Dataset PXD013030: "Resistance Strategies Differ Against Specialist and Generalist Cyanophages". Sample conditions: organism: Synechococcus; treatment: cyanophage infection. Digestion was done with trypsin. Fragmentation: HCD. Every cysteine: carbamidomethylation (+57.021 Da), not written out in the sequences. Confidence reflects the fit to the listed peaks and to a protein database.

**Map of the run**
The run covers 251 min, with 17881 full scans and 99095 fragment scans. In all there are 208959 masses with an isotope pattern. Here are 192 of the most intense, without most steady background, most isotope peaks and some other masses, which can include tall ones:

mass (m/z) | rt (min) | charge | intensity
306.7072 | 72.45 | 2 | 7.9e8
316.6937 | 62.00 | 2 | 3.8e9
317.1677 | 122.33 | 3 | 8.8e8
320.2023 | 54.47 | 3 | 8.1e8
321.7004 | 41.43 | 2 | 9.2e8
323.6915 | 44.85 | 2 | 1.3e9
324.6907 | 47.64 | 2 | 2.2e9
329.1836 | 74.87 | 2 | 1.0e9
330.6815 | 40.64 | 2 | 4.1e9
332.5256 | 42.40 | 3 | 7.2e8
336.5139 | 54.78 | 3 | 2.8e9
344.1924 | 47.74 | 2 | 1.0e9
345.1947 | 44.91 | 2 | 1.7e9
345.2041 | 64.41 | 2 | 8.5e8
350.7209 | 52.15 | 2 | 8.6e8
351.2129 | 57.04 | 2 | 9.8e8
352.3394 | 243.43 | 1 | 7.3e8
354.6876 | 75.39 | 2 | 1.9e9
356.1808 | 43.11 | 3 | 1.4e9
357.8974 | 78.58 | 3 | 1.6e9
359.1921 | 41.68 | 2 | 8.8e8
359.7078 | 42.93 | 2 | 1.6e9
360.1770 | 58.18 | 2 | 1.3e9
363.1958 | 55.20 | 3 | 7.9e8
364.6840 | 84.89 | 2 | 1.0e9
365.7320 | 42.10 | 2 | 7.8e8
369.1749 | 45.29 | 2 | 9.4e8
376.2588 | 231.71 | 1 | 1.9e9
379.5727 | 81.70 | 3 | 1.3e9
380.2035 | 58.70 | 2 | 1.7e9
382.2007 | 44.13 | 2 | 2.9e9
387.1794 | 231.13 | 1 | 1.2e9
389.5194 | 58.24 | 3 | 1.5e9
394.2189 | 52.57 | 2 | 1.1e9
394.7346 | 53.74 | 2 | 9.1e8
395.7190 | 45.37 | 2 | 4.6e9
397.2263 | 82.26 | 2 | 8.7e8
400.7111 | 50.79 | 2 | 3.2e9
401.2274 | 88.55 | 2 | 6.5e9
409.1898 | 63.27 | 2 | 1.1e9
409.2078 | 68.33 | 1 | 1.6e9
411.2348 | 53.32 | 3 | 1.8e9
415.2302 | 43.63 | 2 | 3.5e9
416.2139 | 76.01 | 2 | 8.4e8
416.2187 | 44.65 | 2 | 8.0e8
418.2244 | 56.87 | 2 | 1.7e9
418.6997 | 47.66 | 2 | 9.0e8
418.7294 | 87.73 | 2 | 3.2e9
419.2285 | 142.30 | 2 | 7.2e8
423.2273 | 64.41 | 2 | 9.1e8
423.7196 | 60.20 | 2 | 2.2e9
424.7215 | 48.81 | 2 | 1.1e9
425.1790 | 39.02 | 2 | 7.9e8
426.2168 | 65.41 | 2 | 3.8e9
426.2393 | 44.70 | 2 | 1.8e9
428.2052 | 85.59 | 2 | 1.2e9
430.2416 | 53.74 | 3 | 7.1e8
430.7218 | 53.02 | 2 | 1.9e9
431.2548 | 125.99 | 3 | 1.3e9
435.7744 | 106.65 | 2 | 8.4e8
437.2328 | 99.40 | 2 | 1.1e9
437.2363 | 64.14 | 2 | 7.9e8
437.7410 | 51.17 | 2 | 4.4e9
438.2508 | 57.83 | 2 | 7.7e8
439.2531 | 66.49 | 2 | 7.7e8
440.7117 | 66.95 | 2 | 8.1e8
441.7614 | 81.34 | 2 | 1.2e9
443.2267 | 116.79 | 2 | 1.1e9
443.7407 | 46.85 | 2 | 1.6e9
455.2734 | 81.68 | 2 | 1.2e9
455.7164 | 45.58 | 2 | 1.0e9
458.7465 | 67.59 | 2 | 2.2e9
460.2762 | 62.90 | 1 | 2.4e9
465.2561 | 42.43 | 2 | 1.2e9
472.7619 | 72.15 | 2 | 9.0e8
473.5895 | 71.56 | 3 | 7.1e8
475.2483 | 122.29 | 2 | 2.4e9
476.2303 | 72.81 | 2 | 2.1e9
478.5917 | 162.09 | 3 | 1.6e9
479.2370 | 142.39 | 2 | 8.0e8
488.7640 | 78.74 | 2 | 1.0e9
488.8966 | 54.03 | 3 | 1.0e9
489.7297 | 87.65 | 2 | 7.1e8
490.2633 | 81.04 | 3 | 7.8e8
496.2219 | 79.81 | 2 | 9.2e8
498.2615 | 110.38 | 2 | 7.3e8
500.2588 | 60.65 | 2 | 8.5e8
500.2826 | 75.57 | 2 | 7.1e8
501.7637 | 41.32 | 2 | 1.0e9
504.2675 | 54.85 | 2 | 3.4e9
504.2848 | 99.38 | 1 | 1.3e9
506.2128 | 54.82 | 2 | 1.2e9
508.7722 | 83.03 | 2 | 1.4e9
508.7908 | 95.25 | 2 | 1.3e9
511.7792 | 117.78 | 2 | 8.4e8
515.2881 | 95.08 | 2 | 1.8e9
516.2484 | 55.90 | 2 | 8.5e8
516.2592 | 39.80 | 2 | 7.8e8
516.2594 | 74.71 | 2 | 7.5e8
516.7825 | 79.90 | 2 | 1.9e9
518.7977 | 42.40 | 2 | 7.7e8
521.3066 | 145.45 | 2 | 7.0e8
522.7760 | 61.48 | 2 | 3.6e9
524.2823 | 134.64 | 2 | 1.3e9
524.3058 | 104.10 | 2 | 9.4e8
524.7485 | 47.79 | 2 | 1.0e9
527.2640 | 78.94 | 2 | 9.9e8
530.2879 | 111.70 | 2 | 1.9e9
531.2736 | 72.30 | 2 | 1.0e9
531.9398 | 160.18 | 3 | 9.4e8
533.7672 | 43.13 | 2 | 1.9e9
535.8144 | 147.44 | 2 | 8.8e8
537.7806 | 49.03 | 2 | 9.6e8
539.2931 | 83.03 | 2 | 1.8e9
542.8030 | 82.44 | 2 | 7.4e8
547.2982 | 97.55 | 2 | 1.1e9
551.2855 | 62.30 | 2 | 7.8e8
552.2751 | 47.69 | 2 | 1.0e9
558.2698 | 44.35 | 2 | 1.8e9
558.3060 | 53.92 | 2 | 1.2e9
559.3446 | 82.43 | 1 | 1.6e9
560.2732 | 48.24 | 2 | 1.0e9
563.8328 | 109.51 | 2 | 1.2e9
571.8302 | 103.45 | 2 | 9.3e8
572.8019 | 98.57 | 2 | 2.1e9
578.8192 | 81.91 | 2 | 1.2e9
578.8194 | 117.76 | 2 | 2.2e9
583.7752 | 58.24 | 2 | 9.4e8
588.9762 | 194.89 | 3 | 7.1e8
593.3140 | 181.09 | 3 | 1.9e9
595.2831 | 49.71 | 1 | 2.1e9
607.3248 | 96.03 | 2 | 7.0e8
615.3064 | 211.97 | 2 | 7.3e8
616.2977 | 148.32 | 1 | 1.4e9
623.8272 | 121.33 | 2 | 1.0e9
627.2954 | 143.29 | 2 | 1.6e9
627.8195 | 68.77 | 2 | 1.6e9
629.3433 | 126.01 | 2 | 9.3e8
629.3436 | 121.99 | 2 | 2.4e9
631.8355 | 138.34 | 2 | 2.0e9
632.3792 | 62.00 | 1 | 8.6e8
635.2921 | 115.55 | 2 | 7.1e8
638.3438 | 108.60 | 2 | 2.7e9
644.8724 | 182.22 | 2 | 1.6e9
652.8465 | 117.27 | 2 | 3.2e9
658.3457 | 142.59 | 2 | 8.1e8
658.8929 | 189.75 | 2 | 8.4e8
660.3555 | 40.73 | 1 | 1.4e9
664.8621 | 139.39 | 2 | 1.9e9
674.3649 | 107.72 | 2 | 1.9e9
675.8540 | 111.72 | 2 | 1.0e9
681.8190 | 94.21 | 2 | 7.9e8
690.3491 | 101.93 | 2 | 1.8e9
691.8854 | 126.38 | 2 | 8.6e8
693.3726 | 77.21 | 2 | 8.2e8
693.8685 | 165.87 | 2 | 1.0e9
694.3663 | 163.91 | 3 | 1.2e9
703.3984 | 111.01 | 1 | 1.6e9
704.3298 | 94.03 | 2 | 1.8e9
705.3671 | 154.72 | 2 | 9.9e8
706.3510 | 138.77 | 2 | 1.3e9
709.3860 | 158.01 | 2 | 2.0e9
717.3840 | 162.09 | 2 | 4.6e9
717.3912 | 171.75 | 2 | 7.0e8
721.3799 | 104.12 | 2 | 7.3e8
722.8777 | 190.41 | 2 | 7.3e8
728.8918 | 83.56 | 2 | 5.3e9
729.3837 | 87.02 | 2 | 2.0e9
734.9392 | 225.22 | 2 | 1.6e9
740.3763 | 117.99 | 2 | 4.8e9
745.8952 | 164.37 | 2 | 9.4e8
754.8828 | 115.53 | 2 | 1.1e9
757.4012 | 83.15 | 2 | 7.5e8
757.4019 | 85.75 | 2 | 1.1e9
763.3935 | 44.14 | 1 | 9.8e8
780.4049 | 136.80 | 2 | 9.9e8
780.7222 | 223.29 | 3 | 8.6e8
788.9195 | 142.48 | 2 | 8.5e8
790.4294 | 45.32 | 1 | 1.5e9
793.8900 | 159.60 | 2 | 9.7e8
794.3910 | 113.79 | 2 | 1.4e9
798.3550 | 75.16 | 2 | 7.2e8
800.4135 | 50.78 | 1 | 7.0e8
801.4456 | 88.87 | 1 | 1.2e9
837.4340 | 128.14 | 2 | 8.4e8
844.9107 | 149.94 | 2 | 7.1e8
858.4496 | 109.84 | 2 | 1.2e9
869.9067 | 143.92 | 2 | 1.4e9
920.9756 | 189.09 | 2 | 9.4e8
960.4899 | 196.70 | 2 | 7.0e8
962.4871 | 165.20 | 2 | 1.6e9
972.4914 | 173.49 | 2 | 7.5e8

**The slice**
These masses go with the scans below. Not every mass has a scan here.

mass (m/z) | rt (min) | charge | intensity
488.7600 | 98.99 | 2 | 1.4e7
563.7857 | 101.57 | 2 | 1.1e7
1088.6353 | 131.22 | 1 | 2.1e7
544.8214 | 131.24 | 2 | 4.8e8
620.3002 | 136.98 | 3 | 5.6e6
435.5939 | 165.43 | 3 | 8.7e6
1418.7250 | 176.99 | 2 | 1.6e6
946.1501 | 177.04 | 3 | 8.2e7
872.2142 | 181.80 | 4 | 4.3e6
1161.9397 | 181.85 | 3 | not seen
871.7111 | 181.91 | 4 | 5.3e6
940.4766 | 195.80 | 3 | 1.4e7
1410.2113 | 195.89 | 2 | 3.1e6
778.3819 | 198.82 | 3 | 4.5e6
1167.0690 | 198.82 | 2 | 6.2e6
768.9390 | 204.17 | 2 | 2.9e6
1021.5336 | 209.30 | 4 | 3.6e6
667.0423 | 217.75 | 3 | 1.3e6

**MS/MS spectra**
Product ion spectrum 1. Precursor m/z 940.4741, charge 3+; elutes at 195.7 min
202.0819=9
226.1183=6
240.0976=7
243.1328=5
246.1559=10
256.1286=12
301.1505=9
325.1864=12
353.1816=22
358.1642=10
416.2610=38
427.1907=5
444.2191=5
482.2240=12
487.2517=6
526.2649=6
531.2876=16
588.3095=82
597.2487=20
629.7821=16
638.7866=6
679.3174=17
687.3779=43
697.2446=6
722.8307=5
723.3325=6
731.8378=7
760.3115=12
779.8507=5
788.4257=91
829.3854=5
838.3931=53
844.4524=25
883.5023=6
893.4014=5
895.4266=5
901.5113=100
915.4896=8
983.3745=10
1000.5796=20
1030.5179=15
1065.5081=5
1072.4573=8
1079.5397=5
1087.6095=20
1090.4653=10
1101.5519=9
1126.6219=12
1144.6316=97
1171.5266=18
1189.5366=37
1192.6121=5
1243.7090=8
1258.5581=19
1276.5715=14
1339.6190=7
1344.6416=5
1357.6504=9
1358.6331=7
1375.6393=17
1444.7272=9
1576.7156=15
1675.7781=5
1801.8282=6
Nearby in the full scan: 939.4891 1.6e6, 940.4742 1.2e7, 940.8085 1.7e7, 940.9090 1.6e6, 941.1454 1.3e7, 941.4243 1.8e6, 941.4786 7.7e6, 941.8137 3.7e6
Peptide: [Gln->pyro-Glu]-QQIEDYDKSVSVSNVGSVLTVGDGIAR
Probability correct: 99%
Fragment matches: y2 (246.16); y4 (416.26); y5 (531.29); y6 (588.31); y7 (687.38); y8 (788.43); y9 (901.51); y10 (1000.58); y11 (1087.61); y12 (1144.63); y13 (1243.71); b2 (240.10); b3 (353.18); b4 (482.22); b5 (597.25); b6 (760.31); b9 (1090.47); b10 (1189.54); b11 (1276.57); b11(2+) (638.79); b12 (1375.64); b13(2+) (731.84); b14 (1576.72); b15 (1675.78); b15(2+) (838.39); y9-H2O (883.50); y12-H2O (1126.62); b9-H2O (1072.46); b10-H2O (1171.53); b11-H2O (1258.56); b11-H2O(2+) (629.78); b12-H2O(2+) (679.32); b13-H2O(2+) (722.83); b14-H2O(2+) (779.85); b15-H2O(2+) (829.39); b17-H2O (1801.83); a3 (325.19); internal SN (202.08); internal IE (243.13); internal VSN (301.15); b13-H2O(2+) M+1 (723.33)

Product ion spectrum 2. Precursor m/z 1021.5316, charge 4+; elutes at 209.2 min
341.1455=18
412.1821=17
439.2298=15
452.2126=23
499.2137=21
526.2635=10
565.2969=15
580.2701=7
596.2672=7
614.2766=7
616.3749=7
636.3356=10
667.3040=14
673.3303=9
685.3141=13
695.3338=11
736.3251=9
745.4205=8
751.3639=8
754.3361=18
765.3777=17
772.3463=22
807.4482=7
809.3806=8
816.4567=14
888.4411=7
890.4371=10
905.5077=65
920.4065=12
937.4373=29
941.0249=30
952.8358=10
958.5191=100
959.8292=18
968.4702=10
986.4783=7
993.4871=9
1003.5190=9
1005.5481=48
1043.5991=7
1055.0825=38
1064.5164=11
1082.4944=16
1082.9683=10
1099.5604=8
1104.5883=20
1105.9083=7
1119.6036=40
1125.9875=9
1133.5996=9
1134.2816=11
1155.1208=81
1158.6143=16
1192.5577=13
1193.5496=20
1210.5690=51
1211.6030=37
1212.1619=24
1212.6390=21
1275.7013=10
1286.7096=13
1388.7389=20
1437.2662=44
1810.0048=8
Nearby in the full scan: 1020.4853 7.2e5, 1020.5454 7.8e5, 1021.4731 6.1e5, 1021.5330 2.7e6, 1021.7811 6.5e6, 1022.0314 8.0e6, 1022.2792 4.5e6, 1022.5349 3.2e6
Peptide: SSVPNEASPVNQPPEQIAEVEAPVVEVKDQVAEQVTLR
Probability correct: 99%
Fragment matches: y5 (616.37); y6 (745.42); y7 (816.46); y10 (1158.61); y11 (1286.71); y14(2+) (807.45); y16 (1810.00); y16(2+) (905.51); y17(2+) (941.02); y18(2+) (1005.55); y19(2+) (1055.08); y20(2+) (1119.60); y21(2+) (1155.12); y23(2+) (1275.70); y25(2+) (1388.74); y26(2+) (1437.27); y26(3+) (958.52); y30(3+) (1104.59); y31(3+) (1133.60); b6 (614.28); b7 (685.31); b8 (772.35); b10 (968.47); b12 (1210.57); b6-H2O (596.27); b7-H2O (667.30); b8-H2O (754.34); b12-H2O (1192.56); b12-NH3 (1193.55); internal PNE (341.15); internal PNEA (412.18); internal PVNQ (439.23); internal QPPE (452.21); internal PNEAS (499.21); internal PPEQI (565.30); internal PPEQIA (636.34)

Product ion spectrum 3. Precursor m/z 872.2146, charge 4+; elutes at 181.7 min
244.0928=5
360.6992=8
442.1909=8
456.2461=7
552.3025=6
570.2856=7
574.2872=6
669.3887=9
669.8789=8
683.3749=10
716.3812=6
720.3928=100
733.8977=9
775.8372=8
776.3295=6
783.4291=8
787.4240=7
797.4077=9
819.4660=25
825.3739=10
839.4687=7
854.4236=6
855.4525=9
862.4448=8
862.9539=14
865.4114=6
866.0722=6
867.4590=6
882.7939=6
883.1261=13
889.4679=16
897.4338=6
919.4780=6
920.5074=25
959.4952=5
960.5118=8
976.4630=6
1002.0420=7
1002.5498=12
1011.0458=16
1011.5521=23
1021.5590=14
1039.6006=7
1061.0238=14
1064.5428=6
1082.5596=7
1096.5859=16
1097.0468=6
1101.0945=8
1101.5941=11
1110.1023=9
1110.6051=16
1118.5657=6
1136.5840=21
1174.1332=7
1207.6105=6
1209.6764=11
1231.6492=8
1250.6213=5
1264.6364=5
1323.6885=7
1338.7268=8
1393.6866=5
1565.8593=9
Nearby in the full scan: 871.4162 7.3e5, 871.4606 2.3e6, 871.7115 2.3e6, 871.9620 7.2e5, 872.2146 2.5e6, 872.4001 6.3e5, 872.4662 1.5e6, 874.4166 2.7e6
Peptide: AQEQLLKDLGIEQVKPETPTQDTTVPAYLEK selected as M+3
Probability correct: 99%
Fragment matches: y4 (552.30); y6 (720.39); y6(2+) (360.70); y7 (819.47); y8 (920.51); y9 (1021.56); y10 (1136.58); y11 (1264.64); y17(2+) (959.50); b5 (570.29); b6 (683.37); b10 (1096.59); b11 (1209.68); b12 (1338.73); b12(2+) (669.88); b13(2+) (733.90); b14 (1565.86); b14(2+) (783.43); b17(2+) (960.51); b18(2+) (1011.05); b20(2+) (1110.10); b21(2+) (1174.13); b22(2+) (1231.65); y10-H2O (1118.57); y19-NH3(2+) (1064.54); b18-H2O(2+) (1002.04); b18-NH3(2+) (1002.55); b20-H2O(2+) (1101.09); b20-NH3(2+) (1101.59); b24-H2O(2+) (1323.69); internal QD (244.09); internal PTQD (442.19); internal KPET (456.25); internal PAYLE (574.29); b18(2+) M+1 (1011.55); b20(2+) M+1 (1110.61)

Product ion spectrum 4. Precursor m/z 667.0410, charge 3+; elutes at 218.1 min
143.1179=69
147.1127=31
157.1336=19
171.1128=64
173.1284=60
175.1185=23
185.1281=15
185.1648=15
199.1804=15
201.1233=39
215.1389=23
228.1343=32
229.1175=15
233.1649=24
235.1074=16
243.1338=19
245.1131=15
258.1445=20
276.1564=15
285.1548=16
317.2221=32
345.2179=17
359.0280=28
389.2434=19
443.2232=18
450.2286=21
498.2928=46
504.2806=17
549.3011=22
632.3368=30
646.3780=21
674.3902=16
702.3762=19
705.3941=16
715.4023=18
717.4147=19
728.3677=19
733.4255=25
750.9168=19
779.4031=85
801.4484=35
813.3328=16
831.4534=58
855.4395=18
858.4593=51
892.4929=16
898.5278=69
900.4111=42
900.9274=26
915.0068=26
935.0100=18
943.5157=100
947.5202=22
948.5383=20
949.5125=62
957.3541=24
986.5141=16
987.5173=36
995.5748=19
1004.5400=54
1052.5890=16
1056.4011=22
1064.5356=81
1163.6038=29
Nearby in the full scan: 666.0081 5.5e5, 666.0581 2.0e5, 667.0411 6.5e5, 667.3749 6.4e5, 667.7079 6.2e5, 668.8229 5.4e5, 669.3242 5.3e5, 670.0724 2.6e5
Peptide: IGLNTALLEGPPGELLIEK with a sodium ion in place of a proton (+21.982 Da); the site is not settled
Probability correct: 90%
Fragment matches: y1 (147.11); y2 (276.16); y3 (389.24); y8 (898.53); y9 (995.57); y9(2+) (498.29); y10 (1052.59); y13(2+) (715.40); y14(2+) (750.92); y15(2+) (801.45); y16(2+) (858.46); y17(2+) (915.01); y18(2+) (943.52); b2 (171.11); b9 (947.52); b10 (1004.54); y2-H2O (258.14); y18-NH3(2+) (935.01); b10-H2O (986.51); b10-NH3 (987.52); a2 (143.12); internal GLN (285.15)

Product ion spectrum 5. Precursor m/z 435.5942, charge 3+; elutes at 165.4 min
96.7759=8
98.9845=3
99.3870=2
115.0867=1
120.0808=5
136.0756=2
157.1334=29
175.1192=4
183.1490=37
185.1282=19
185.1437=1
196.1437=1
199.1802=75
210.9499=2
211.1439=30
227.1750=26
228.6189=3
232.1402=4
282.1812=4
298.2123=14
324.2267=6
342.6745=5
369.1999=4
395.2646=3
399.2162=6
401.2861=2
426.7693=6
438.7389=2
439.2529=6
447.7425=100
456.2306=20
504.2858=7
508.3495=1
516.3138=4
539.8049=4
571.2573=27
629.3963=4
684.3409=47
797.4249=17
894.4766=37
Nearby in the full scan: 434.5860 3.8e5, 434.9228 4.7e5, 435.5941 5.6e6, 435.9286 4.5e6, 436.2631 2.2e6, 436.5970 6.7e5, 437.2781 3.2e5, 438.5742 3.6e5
Peptide: IIALPLLDSHGR
Probability correct: 99%
Fragment matches: y1 (175.12); y2 (232.14); y3 (369.20); y4 (456.23); y4(2+) (228.62); y5 (571.26); y6 (684.34); y6(2+) (342.67); y7 (797.42); y7(2+) (399.22); y8 (894.48); y8(2+) (447.74); y9(2+) (504.29); y10(2+) (539.80); b2 (227.18); b3 (298.21); b5 (508.35); y8-H2O(2+) (438.74); a2 (199.18); internal IA-CO (157.13); internal LP-CO (183.15); internal IA (185.13); internal LP (211.14); internal ALP (282.18); internal LPL (324.23); internal IALP (395.26); internal PLLD (439.25)

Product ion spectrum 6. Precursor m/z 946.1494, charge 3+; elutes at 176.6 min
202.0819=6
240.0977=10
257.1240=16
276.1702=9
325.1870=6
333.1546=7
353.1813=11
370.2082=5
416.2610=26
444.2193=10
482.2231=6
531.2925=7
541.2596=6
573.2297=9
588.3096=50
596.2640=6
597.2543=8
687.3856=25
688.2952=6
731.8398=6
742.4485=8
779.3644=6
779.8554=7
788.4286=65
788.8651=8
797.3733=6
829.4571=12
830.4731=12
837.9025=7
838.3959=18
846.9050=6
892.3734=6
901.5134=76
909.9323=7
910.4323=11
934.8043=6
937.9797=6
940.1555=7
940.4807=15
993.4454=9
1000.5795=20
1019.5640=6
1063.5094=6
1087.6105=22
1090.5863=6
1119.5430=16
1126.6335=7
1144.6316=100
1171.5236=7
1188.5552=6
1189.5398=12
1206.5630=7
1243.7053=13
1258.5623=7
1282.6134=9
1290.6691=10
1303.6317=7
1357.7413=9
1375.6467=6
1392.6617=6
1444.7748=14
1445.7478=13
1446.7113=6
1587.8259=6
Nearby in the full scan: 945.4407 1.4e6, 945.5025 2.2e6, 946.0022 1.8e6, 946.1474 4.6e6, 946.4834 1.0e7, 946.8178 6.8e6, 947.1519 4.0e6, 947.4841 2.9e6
Against scan 1, the neutral mass is about 17.03 Da heavier. The peaks in common include that scan's y5, y6, y8, y9, y10, y11, y12 and y13. Shifted by that mass, divided by the ion's charge: scan 1's b2 to 257.12, b3 to 370.21, b10 to 1206.56, b12 to 1392.66, b15(2+) to 846.91.
Peptide: QQIEDYDKSVSVSNVGSVLTVGDGIAR
Probability correct: 99%
Fragment matches: y4 (416.26); y5 (531.29); y6 (588.31); y8 (788.43); y9 (901.51); y10 (1000.58); y11 (1087.61); y12 (1144.63); y13 (1243.71); y14 (1357.74); y15 (1444.77); y25(2+) (1290.67); b2 (257.12); b3 (370.21); b7 (892.37); b10 (1206.56); b12 (1392.66); b14(2+) (797.37); b15(2+) (846.91); b2-NH3 (240.10); b3-NH3 (353.18); b4-NH3 (482.22); b5-H2O (596.26); b5-NH3 (597.25); b10-H2O (1188.56); b10-NH3 (1189.54); b12-NH3 (1375.65); b13-NH3(2+) (731.84); b14-NH3(2+) (788.87); b15-H2O(2+) (837.90); b15-NH3(2+) (838.40); b17-H2O(2+) (909.93); p-NH3(3+) (940.48); internal SN (202.08); b17-H2O(2+) M+1 (910.43)

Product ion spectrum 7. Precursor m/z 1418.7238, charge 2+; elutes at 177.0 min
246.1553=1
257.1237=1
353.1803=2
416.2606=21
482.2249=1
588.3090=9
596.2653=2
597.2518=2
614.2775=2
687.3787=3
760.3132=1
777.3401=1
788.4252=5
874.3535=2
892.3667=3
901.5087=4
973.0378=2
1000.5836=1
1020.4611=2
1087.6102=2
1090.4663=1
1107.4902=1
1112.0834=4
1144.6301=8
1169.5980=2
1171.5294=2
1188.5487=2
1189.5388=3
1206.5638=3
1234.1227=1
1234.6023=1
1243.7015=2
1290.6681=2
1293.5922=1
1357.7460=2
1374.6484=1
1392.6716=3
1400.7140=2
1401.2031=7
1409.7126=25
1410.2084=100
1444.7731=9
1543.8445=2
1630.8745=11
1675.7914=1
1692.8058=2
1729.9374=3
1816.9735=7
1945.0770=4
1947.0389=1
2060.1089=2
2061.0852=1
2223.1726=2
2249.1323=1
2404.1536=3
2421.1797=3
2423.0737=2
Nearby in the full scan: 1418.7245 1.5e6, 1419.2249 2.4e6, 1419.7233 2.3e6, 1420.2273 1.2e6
Same neutral mass as scan 6, at another charge and at about the same time. The peaks in common include that scan's y9, y10, y11, y12, y13, y14, y15 and y25(2+).
Peptide: QQIEDYDKSVSVSNVGSVLTVGDGIAR
Probability correct: 99%
Fragment matches: y2 (246.16); y4 (416.26); y6 (588.31); y7 (687.38); y8 (788.43); y9 (901.51); y10 (1000.58); y11 (1087.61); y12 (1144.63); y13 (1243.70); y14 (1357.75); y15 (1444.77); y16 (1543.84); y17 (1630.87); y18 (1729.94); y19 (1816.97); y20 (1945.08); y20(2+) (973.04); y21 (2060.11); y22 (2223.17); y22(2+) (1112.08); y23(2+) (1169.60); y24(2+) (1234.12); y25(2+) (1290.67); b2 (257.12); b5 (614.28); b6 (777.34); b7 (892.37); b8 (1020.46); b9 (1107.49); b10 (1206.56); b11 (1293.59); b12 (1392.67); b15 (1692.81); b21 (2249.13); b23 (2421.18); b3-NH3 (353.18); b4-NH3 (482.22); b5-H2O (596.27); b5-NH3 (597.25); b6-NH3 (760.31); b7-H2O (874.35); b9-NH3 (1090.47); b10-H2O (1188.55); b10-NH3 (1189.54); b12-H2O (1374.65); b15-NH3 (1675.79); b23-NH3 (2404.15); p-H2O(2+) (1409.71); p-NH3(2+) (1410.21)

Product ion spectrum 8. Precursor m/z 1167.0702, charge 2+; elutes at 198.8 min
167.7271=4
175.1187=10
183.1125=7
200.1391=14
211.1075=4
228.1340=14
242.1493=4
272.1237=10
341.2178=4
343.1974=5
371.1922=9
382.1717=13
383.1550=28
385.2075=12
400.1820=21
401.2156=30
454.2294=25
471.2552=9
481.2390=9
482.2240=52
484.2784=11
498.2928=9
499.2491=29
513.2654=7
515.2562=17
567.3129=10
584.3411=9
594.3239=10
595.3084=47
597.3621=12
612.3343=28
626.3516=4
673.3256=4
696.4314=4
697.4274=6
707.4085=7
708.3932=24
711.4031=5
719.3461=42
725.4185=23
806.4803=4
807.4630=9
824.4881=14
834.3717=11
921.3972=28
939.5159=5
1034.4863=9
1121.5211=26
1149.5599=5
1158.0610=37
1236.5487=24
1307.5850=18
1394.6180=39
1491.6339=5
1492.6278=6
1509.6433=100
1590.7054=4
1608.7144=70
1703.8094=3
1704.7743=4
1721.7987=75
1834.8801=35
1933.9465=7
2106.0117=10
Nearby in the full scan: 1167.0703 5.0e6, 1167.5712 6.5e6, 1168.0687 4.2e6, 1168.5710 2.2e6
Peptide: QVGDVILVDSADSLSDGFNPER
Probability correct: 99%
Fragment matches: y1 (175.12); y3 (401.22); y4 (515.26); y6 (719.35); y7 (834.37); y8 (921.40); y9 (1034.49); y10 (1121.52); y11 (1236.55); y12 (1307.59); y13 (1394.62); y14 (1509.64); y15 (1608.71); y16 (1721.80); y17 (1834.88); y18 (1933.95); y20 (2106.01); b2 (228.13); b4 (400.18); b5 (499.25); b6 (612.33); b7 (725.42); b8 (824.49); b9 (939.52); y14-H2O (1491.63); y14-NH3 (1492.63); y15-H2O (1590.71); y16-NH3 (1704.77); b2-NH3 (211.11); b4-H2O (382.17); b4-NH3 (383.16); b5-H2O (481.24); b5-NH3 (482.22); b6-H2O (594.32); b6-NH3 (595.31); b7-H2O (707.41); b7-NH3 (708.39); b8-H2O (806.48); b8-NH3 (807.46); a2 (200.14); a5 (471.26); a6 (584.34); a7 (697.43); p-H2O(2+) (1158.06); internal VGD (272.12); internal VGDV (371.19); internal GDVI (385.21)

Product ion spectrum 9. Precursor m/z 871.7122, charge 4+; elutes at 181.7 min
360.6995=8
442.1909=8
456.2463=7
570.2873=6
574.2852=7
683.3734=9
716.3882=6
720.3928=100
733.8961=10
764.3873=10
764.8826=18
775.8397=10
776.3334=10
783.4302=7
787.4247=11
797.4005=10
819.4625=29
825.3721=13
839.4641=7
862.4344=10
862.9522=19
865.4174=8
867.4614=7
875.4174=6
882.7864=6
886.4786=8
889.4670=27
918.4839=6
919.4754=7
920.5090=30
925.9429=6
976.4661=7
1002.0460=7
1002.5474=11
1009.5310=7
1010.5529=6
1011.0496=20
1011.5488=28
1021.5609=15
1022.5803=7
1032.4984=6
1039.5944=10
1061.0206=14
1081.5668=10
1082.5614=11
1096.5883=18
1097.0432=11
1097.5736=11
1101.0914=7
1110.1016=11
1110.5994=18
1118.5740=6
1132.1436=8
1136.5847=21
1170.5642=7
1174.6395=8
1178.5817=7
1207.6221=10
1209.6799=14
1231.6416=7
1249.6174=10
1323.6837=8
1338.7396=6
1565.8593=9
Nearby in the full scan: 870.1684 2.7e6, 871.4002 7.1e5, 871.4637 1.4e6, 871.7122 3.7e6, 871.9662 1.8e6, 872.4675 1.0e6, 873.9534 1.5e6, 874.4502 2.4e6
Peptide: AQEQLLKDLGIEQVKPETPTQDTTVPAYLEK selected as M+1
Probability correct: 98%
Fragment matches: y6 (720.39); y6(2+) (360.70); y7 (819.46); y8 (920.51); y9 (1021.56); y10 (1136.58); b5 (570.29); b6 (683.37); b11 (1209.68); b12 (1338.74); b13(2+) (733.90); b14 (1565.86); b14(2+) (783.43); b18(2+) (1011.05); b20(2+) (1110.10); b22(2+) (1231.64); y10-H2O (1118.57); b18-H2O(2+) (1002.05); b20-H2O(2+) (1101.09); b24-H2O(2+) (1323.68); internal PTQD (442.19); internal KPET (456.25); internal PAYLE (574.29); b18-H2O(2+) M+1 (1002.55); b18(2+) M+1 (1011.55); b20(2+) M+1 (1110.60)

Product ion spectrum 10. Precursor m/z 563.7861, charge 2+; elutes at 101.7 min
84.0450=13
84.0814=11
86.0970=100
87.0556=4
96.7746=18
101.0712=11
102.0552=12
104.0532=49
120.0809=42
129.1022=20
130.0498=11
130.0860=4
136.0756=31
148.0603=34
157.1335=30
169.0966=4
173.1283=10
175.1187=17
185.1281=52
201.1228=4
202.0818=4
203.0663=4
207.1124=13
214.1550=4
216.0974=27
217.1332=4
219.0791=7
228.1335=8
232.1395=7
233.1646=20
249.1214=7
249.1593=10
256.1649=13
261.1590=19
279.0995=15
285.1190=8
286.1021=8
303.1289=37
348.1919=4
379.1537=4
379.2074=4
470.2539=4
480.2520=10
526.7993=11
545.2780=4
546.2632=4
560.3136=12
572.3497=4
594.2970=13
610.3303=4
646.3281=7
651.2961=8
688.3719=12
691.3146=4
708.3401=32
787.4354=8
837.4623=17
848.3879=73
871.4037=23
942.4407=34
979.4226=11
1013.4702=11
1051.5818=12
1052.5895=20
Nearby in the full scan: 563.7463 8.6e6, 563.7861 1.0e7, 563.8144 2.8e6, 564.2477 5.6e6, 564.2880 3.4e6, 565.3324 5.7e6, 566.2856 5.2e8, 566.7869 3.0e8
Peptide: LAAYNNTFGR
Probability correct: 99%
Fragment matches: y1 (175.12); y2 (232.14); y3 (379.21); y4 (480.25); y5 (594.30); y6 (708.34); y7 (871.40); y8 (942.44); y9 (1013.47); b2 (185.13); b3 (256.16); y6-NH3 (691.31); a2 (157.13); internal NT (216.10); internal TF (249.12); immonium L/I (86.10); immonium N (87.06); immonium F (120.08); immonium Y (136.08)

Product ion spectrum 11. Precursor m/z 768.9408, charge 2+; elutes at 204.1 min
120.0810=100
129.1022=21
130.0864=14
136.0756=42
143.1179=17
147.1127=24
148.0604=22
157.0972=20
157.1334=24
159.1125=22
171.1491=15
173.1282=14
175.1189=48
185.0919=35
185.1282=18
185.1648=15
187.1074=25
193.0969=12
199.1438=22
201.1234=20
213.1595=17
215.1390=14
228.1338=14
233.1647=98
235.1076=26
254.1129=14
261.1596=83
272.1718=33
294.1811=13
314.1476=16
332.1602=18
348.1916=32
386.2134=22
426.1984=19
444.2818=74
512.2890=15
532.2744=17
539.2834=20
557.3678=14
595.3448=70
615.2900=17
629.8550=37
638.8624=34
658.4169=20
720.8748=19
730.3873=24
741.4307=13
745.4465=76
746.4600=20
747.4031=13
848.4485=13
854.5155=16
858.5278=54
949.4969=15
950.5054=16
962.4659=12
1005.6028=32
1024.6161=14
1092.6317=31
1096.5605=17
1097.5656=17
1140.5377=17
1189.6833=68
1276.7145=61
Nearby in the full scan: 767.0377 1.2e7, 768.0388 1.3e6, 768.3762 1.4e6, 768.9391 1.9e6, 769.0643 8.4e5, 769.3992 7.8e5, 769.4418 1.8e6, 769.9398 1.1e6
Peptide: IFSPSFLSTLPTVK
Probability correct: 99%
Fragment matches: y1 (147.11); y4 (444.28); y5 (557.37); y6 (658.42); y7 (745.45); y8 (858.53); y9 (1005.60); y10 (1092.63); y11 (1189.68); y11(2+) (595.34); y12 (1276.71); y12(2+) (638.86); b2 (261.16); b3 (348.19); b5 (532.27); y1-H2O (129.10); y1-NH3 (130.09); y12-H2O(2+) (629.86); a2 (233.16); internal SP-CO (157.10); internal LS-CO (173.13); internal SP (185.09); internal LS (201.12); internal TL (215.14); internal FS (235.11); internal FSP-H2O (314.15); internal FSP (332.16); immonium F (120.08)

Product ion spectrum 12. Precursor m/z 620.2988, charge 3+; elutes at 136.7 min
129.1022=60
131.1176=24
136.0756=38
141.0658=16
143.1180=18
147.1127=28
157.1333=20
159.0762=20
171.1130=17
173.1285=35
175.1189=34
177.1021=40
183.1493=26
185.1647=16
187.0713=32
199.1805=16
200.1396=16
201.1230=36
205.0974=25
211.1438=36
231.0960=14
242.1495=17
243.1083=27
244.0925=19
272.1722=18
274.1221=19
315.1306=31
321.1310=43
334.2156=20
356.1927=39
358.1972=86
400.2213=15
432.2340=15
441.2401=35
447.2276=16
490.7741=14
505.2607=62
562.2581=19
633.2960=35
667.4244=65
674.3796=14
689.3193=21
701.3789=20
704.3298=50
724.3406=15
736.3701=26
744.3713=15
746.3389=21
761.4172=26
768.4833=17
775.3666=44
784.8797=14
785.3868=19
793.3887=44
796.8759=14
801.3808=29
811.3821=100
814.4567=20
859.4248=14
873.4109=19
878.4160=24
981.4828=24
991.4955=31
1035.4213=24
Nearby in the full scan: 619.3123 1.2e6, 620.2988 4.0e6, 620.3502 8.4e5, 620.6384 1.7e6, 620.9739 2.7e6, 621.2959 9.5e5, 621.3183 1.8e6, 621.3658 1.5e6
Peptide: LCNANGMSHLSTGDLLR
Probability correct: 90%
Fragment matches: y1 (175.12); y6 (674.38); y7 (761.42); y14(2+) (736.37); y15(2+) (793.39); y16(2+) (873.41); b2 (274.12); y15-NH3(2+) (784.88); y15-NH3(2+) M+1 (785.39)

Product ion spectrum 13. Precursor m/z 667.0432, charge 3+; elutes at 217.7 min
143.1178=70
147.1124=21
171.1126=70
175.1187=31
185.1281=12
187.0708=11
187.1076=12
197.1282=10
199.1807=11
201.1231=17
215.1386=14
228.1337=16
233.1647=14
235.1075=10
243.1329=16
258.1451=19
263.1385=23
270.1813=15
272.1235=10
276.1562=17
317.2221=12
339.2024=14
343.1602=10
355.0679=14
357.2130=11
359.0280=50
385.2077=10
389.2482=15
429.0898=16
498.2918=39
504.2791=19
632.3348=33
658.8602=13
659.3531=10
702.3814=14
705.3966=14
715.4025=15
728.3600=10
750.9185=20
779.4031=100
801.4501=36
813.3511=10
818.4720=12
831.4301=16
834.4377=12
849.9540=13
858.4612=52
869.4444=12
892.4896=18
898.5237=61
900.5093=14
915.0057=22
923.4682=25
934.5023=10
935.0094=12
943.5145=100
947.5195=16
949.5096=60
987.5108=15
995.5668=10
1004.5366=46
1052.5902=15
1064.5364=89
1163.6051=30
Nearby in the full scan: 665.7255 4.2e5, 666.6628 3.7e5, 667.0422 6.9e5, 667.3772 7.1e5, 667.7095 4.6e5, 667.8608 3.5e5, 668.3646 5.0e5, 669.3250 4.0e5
Same precursor as scan 4 and at about the same time. Shared peaks include that scan's y9(2+), y10, y13(2+), y14(2+), y15(2+), y16(2+), y17(2+) and y18(2+).
Peptide: IGLNTALLEGPPGELLIEK + a sodium ion in place of a proton (+21.982 Da) (site open)
Probability correct: 90%
Fragment matches: y1 (147.11); y2 (276.16); y8 (898.52); y9 (995.57); y9(2+) (498.29); y10 (1052.59); y12(2+) (658.86); y13(2+) (715.40); y14(2+) (750.92); y15(2+) (801.45); y16(2+) (858.46); y17(2+) (915.01); y18(2+) (943.51); b2 (171.11); b9 (947.52); b10 (1004.54); y2-H2O (258.15); y16-NH3(2+) (849.95); y18-H2O(2+) (934.50); y18-NH3(2+) (935.01); b10-NH3 (987.51); a2 (143.12); internal AL (185.13); internal GE (187.07); internal EL-CO (215.14); internal LN (228.13); internal EL (243.13)

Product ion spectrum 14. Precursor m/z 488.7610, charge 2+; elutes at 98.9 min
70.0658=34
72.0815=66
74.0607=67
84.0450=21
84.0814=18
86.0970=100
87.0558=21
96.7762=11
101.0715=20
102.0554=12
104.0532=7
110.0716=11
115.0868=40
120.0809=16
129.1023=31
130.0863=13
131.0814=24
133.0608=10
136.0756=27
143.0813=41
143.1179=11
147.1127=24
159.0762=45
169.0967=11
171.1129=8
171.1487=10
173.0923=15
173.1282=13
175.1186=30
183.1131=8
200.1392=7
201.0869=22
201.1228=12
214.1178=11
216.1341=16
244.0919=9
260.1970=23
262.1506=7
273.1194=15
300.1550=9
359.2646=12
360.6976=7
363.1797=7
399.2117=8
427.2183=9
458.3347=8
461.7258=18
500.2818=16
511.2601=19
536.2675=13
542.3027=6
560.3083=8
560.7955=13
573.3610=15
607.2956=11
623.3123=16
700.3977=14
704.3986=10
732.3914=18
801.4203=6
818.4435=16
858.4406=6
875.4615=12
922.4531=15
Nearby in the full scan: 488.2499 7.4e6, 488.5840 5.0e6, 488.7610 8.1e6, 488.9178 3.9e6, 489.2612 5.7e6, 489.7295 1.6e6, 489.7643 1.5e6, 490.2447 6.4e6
Peptide: TGNMDVVLK
Probability correct: 99%
Fragment matches: y1 (147.11); y2 (260.20); y3 (359.26); y4 (458.33); y5 (573.36); y6 (704.40); y7 (818.44); y8 (875.46); b2 (159.08); b3 (273.12); y1-H2O (129.10); y1-NH3 (130.09); y7-NH3 (801.42); y8-NH3 (858.44); a1 (74.06); a2 (131.08); immonium V (72.08); immonium K-NH3 (84.08); immonium L/I (86.10); immonium N (87.06); immonium M (104.05)

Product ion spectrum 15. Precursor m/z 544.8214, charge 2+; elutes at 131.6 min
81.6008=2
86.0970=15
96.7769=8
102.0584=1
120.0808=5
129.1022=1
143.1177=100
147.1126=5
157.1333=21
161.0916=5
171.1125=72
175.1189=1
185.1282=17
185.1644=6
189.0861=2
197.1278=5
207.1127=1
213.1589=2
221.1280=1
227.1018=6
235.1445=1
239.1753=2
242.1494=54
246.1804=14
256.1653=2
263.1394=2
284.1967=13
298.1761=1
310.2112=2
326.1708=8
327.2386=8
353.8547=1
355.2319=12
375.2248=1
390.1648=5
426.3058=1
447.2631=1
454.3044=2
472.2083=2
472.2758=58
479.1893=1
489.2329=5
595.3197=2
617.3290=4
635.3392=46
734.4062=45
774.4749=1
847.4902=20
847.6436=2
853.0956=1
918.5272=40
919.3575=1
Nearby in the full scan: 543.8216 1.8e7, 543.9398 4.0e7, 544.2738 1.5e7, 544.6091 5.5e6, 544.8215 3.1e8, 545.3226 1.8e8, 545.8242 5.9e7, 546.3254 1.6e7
Peptide: AVALVYPEVK
Probability correct: 99%
Fragment matches: y1 (147.11); y2 (246.18); y3 (375.22); y4 (472.28); y5 (635.34); y6 (734.41); y7 (847.49); y8 (918.53); b2 (171.11); b3 (242.15); b4 (355.23); b5 (454.30); y1-H2O (129.10); y5-H2O (617.33); a2 (143.12); a4 (327.24); a5 (426.31); internal AL-CO (157.13); internal AL (185.13); internal LV-CO (185.16); internal LV (213.16); internal PE (227.10); internal VY-CO (235.14); internal VY (263.14); internal VAL (284.20); internal PEV (326.17); internal YPE (390.16); internal VYPE (489.23); immonium L/I (86.10)

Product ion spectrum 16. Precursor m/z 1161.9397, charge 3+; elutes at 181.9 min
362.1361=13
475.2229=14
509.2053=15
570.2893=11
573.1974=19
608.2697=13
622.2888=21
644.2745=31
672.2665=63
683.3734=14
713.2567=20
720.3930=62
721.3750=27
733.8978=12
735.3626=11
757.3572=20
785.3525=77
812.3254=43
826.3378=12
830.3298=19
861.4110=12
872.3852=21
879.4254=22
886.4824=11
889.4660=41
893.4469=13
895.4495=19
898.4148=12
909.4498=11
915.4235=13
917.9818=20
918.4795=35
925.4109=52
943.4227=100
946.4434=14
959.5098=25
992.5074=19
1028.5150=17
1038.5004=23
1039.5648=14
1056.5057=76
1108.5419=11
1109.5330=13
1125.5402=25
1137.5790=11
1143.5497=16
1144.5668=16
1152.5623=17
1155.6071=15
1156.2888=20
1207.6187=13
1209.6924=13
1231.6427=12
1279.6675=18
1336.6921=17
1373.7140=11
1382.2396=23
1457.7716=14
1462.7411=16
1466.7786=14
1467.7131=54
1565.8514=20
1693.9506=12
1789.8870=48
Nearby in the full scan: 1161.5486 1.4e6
Peptide: AQEQLLKDLGIEQVKPETPTQDTTVPAYLEK selected as M+1
Probability correct: 90%
Fragment matches: y6 (720.39); y13 (1462.74); y16 (1789.89); y16(2+) (895.45); y20(2+) (1137.58); y24(2+) (1336.69); b5 (570.29); b6 (683.37); b9 (1039.56); b11 (1209.69); b13 (1466.78); b13(2+) (733.90); b14 (1565.85); b15 (1693.95); b22(2+) (1231.64); b25(2+) (1382.24); b25-NH3(2+) (1373.71); b27-NH3(2+) (1457.77); p-H2O(3+) (1155.61)

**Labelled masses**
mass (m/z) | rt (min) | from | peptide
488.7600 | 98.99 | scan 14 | TGNMDVVLK
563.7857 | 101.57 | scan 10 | LAAYNNTFGR
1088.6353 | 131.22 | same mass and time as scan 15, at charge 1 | AVALVYPEVK
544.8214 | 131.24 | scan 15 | AVALVYPEVK
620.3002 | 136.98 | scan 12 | LCNANGMSHLSTGDLLR
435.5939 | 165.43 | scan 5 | IIALPLLDSHGR
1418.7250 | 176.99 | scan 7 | QQIEDYDKSVSVSNVGSVLTVGDGIAR
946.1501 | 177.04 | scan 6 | QQIEDYDKSVSVSNVGSVLTVGDGIAR
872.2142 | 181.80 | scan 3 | AQEQLLKDLGIEQVKPETPTQDTTVPAYLEK selected as M+3
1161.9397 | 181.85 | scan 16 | AQEQLLKDLGIEQVKPETPTQDTTVPAYLEK selected as M+1
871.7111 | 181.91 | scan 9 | AQEQLLKDLGIEQVKPETPTQDTTVPAYLEK selected as M+1
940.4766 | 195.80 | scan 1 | [Gln->pyro-Glu]-QQIEDYDKSVSVSNVGSVLTVGDGIAR
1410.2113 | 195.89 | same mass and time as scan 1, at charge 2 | [Gln->pyro-Glu]-QQIEDYDKSVSVSNVGSVLTVGDGIAR
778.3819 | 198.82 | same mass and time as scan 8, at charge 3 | QVGDVILVDSADSLSDGFNPER
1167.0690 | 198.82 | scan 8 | QVGDVILVDSADSLSDGFNPER
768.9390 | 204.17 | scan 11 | IFSPSFLSTLPTVK
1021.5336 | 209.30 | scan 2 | SSVPNEASPVNQPPEQIAEVEAPVVEVKDQVAEQVTLR
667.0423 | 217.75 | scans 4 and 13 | IGLNTALLEGPPGELLIEK plus a sodium ion in place of a proton (+21.982 Da), site not determined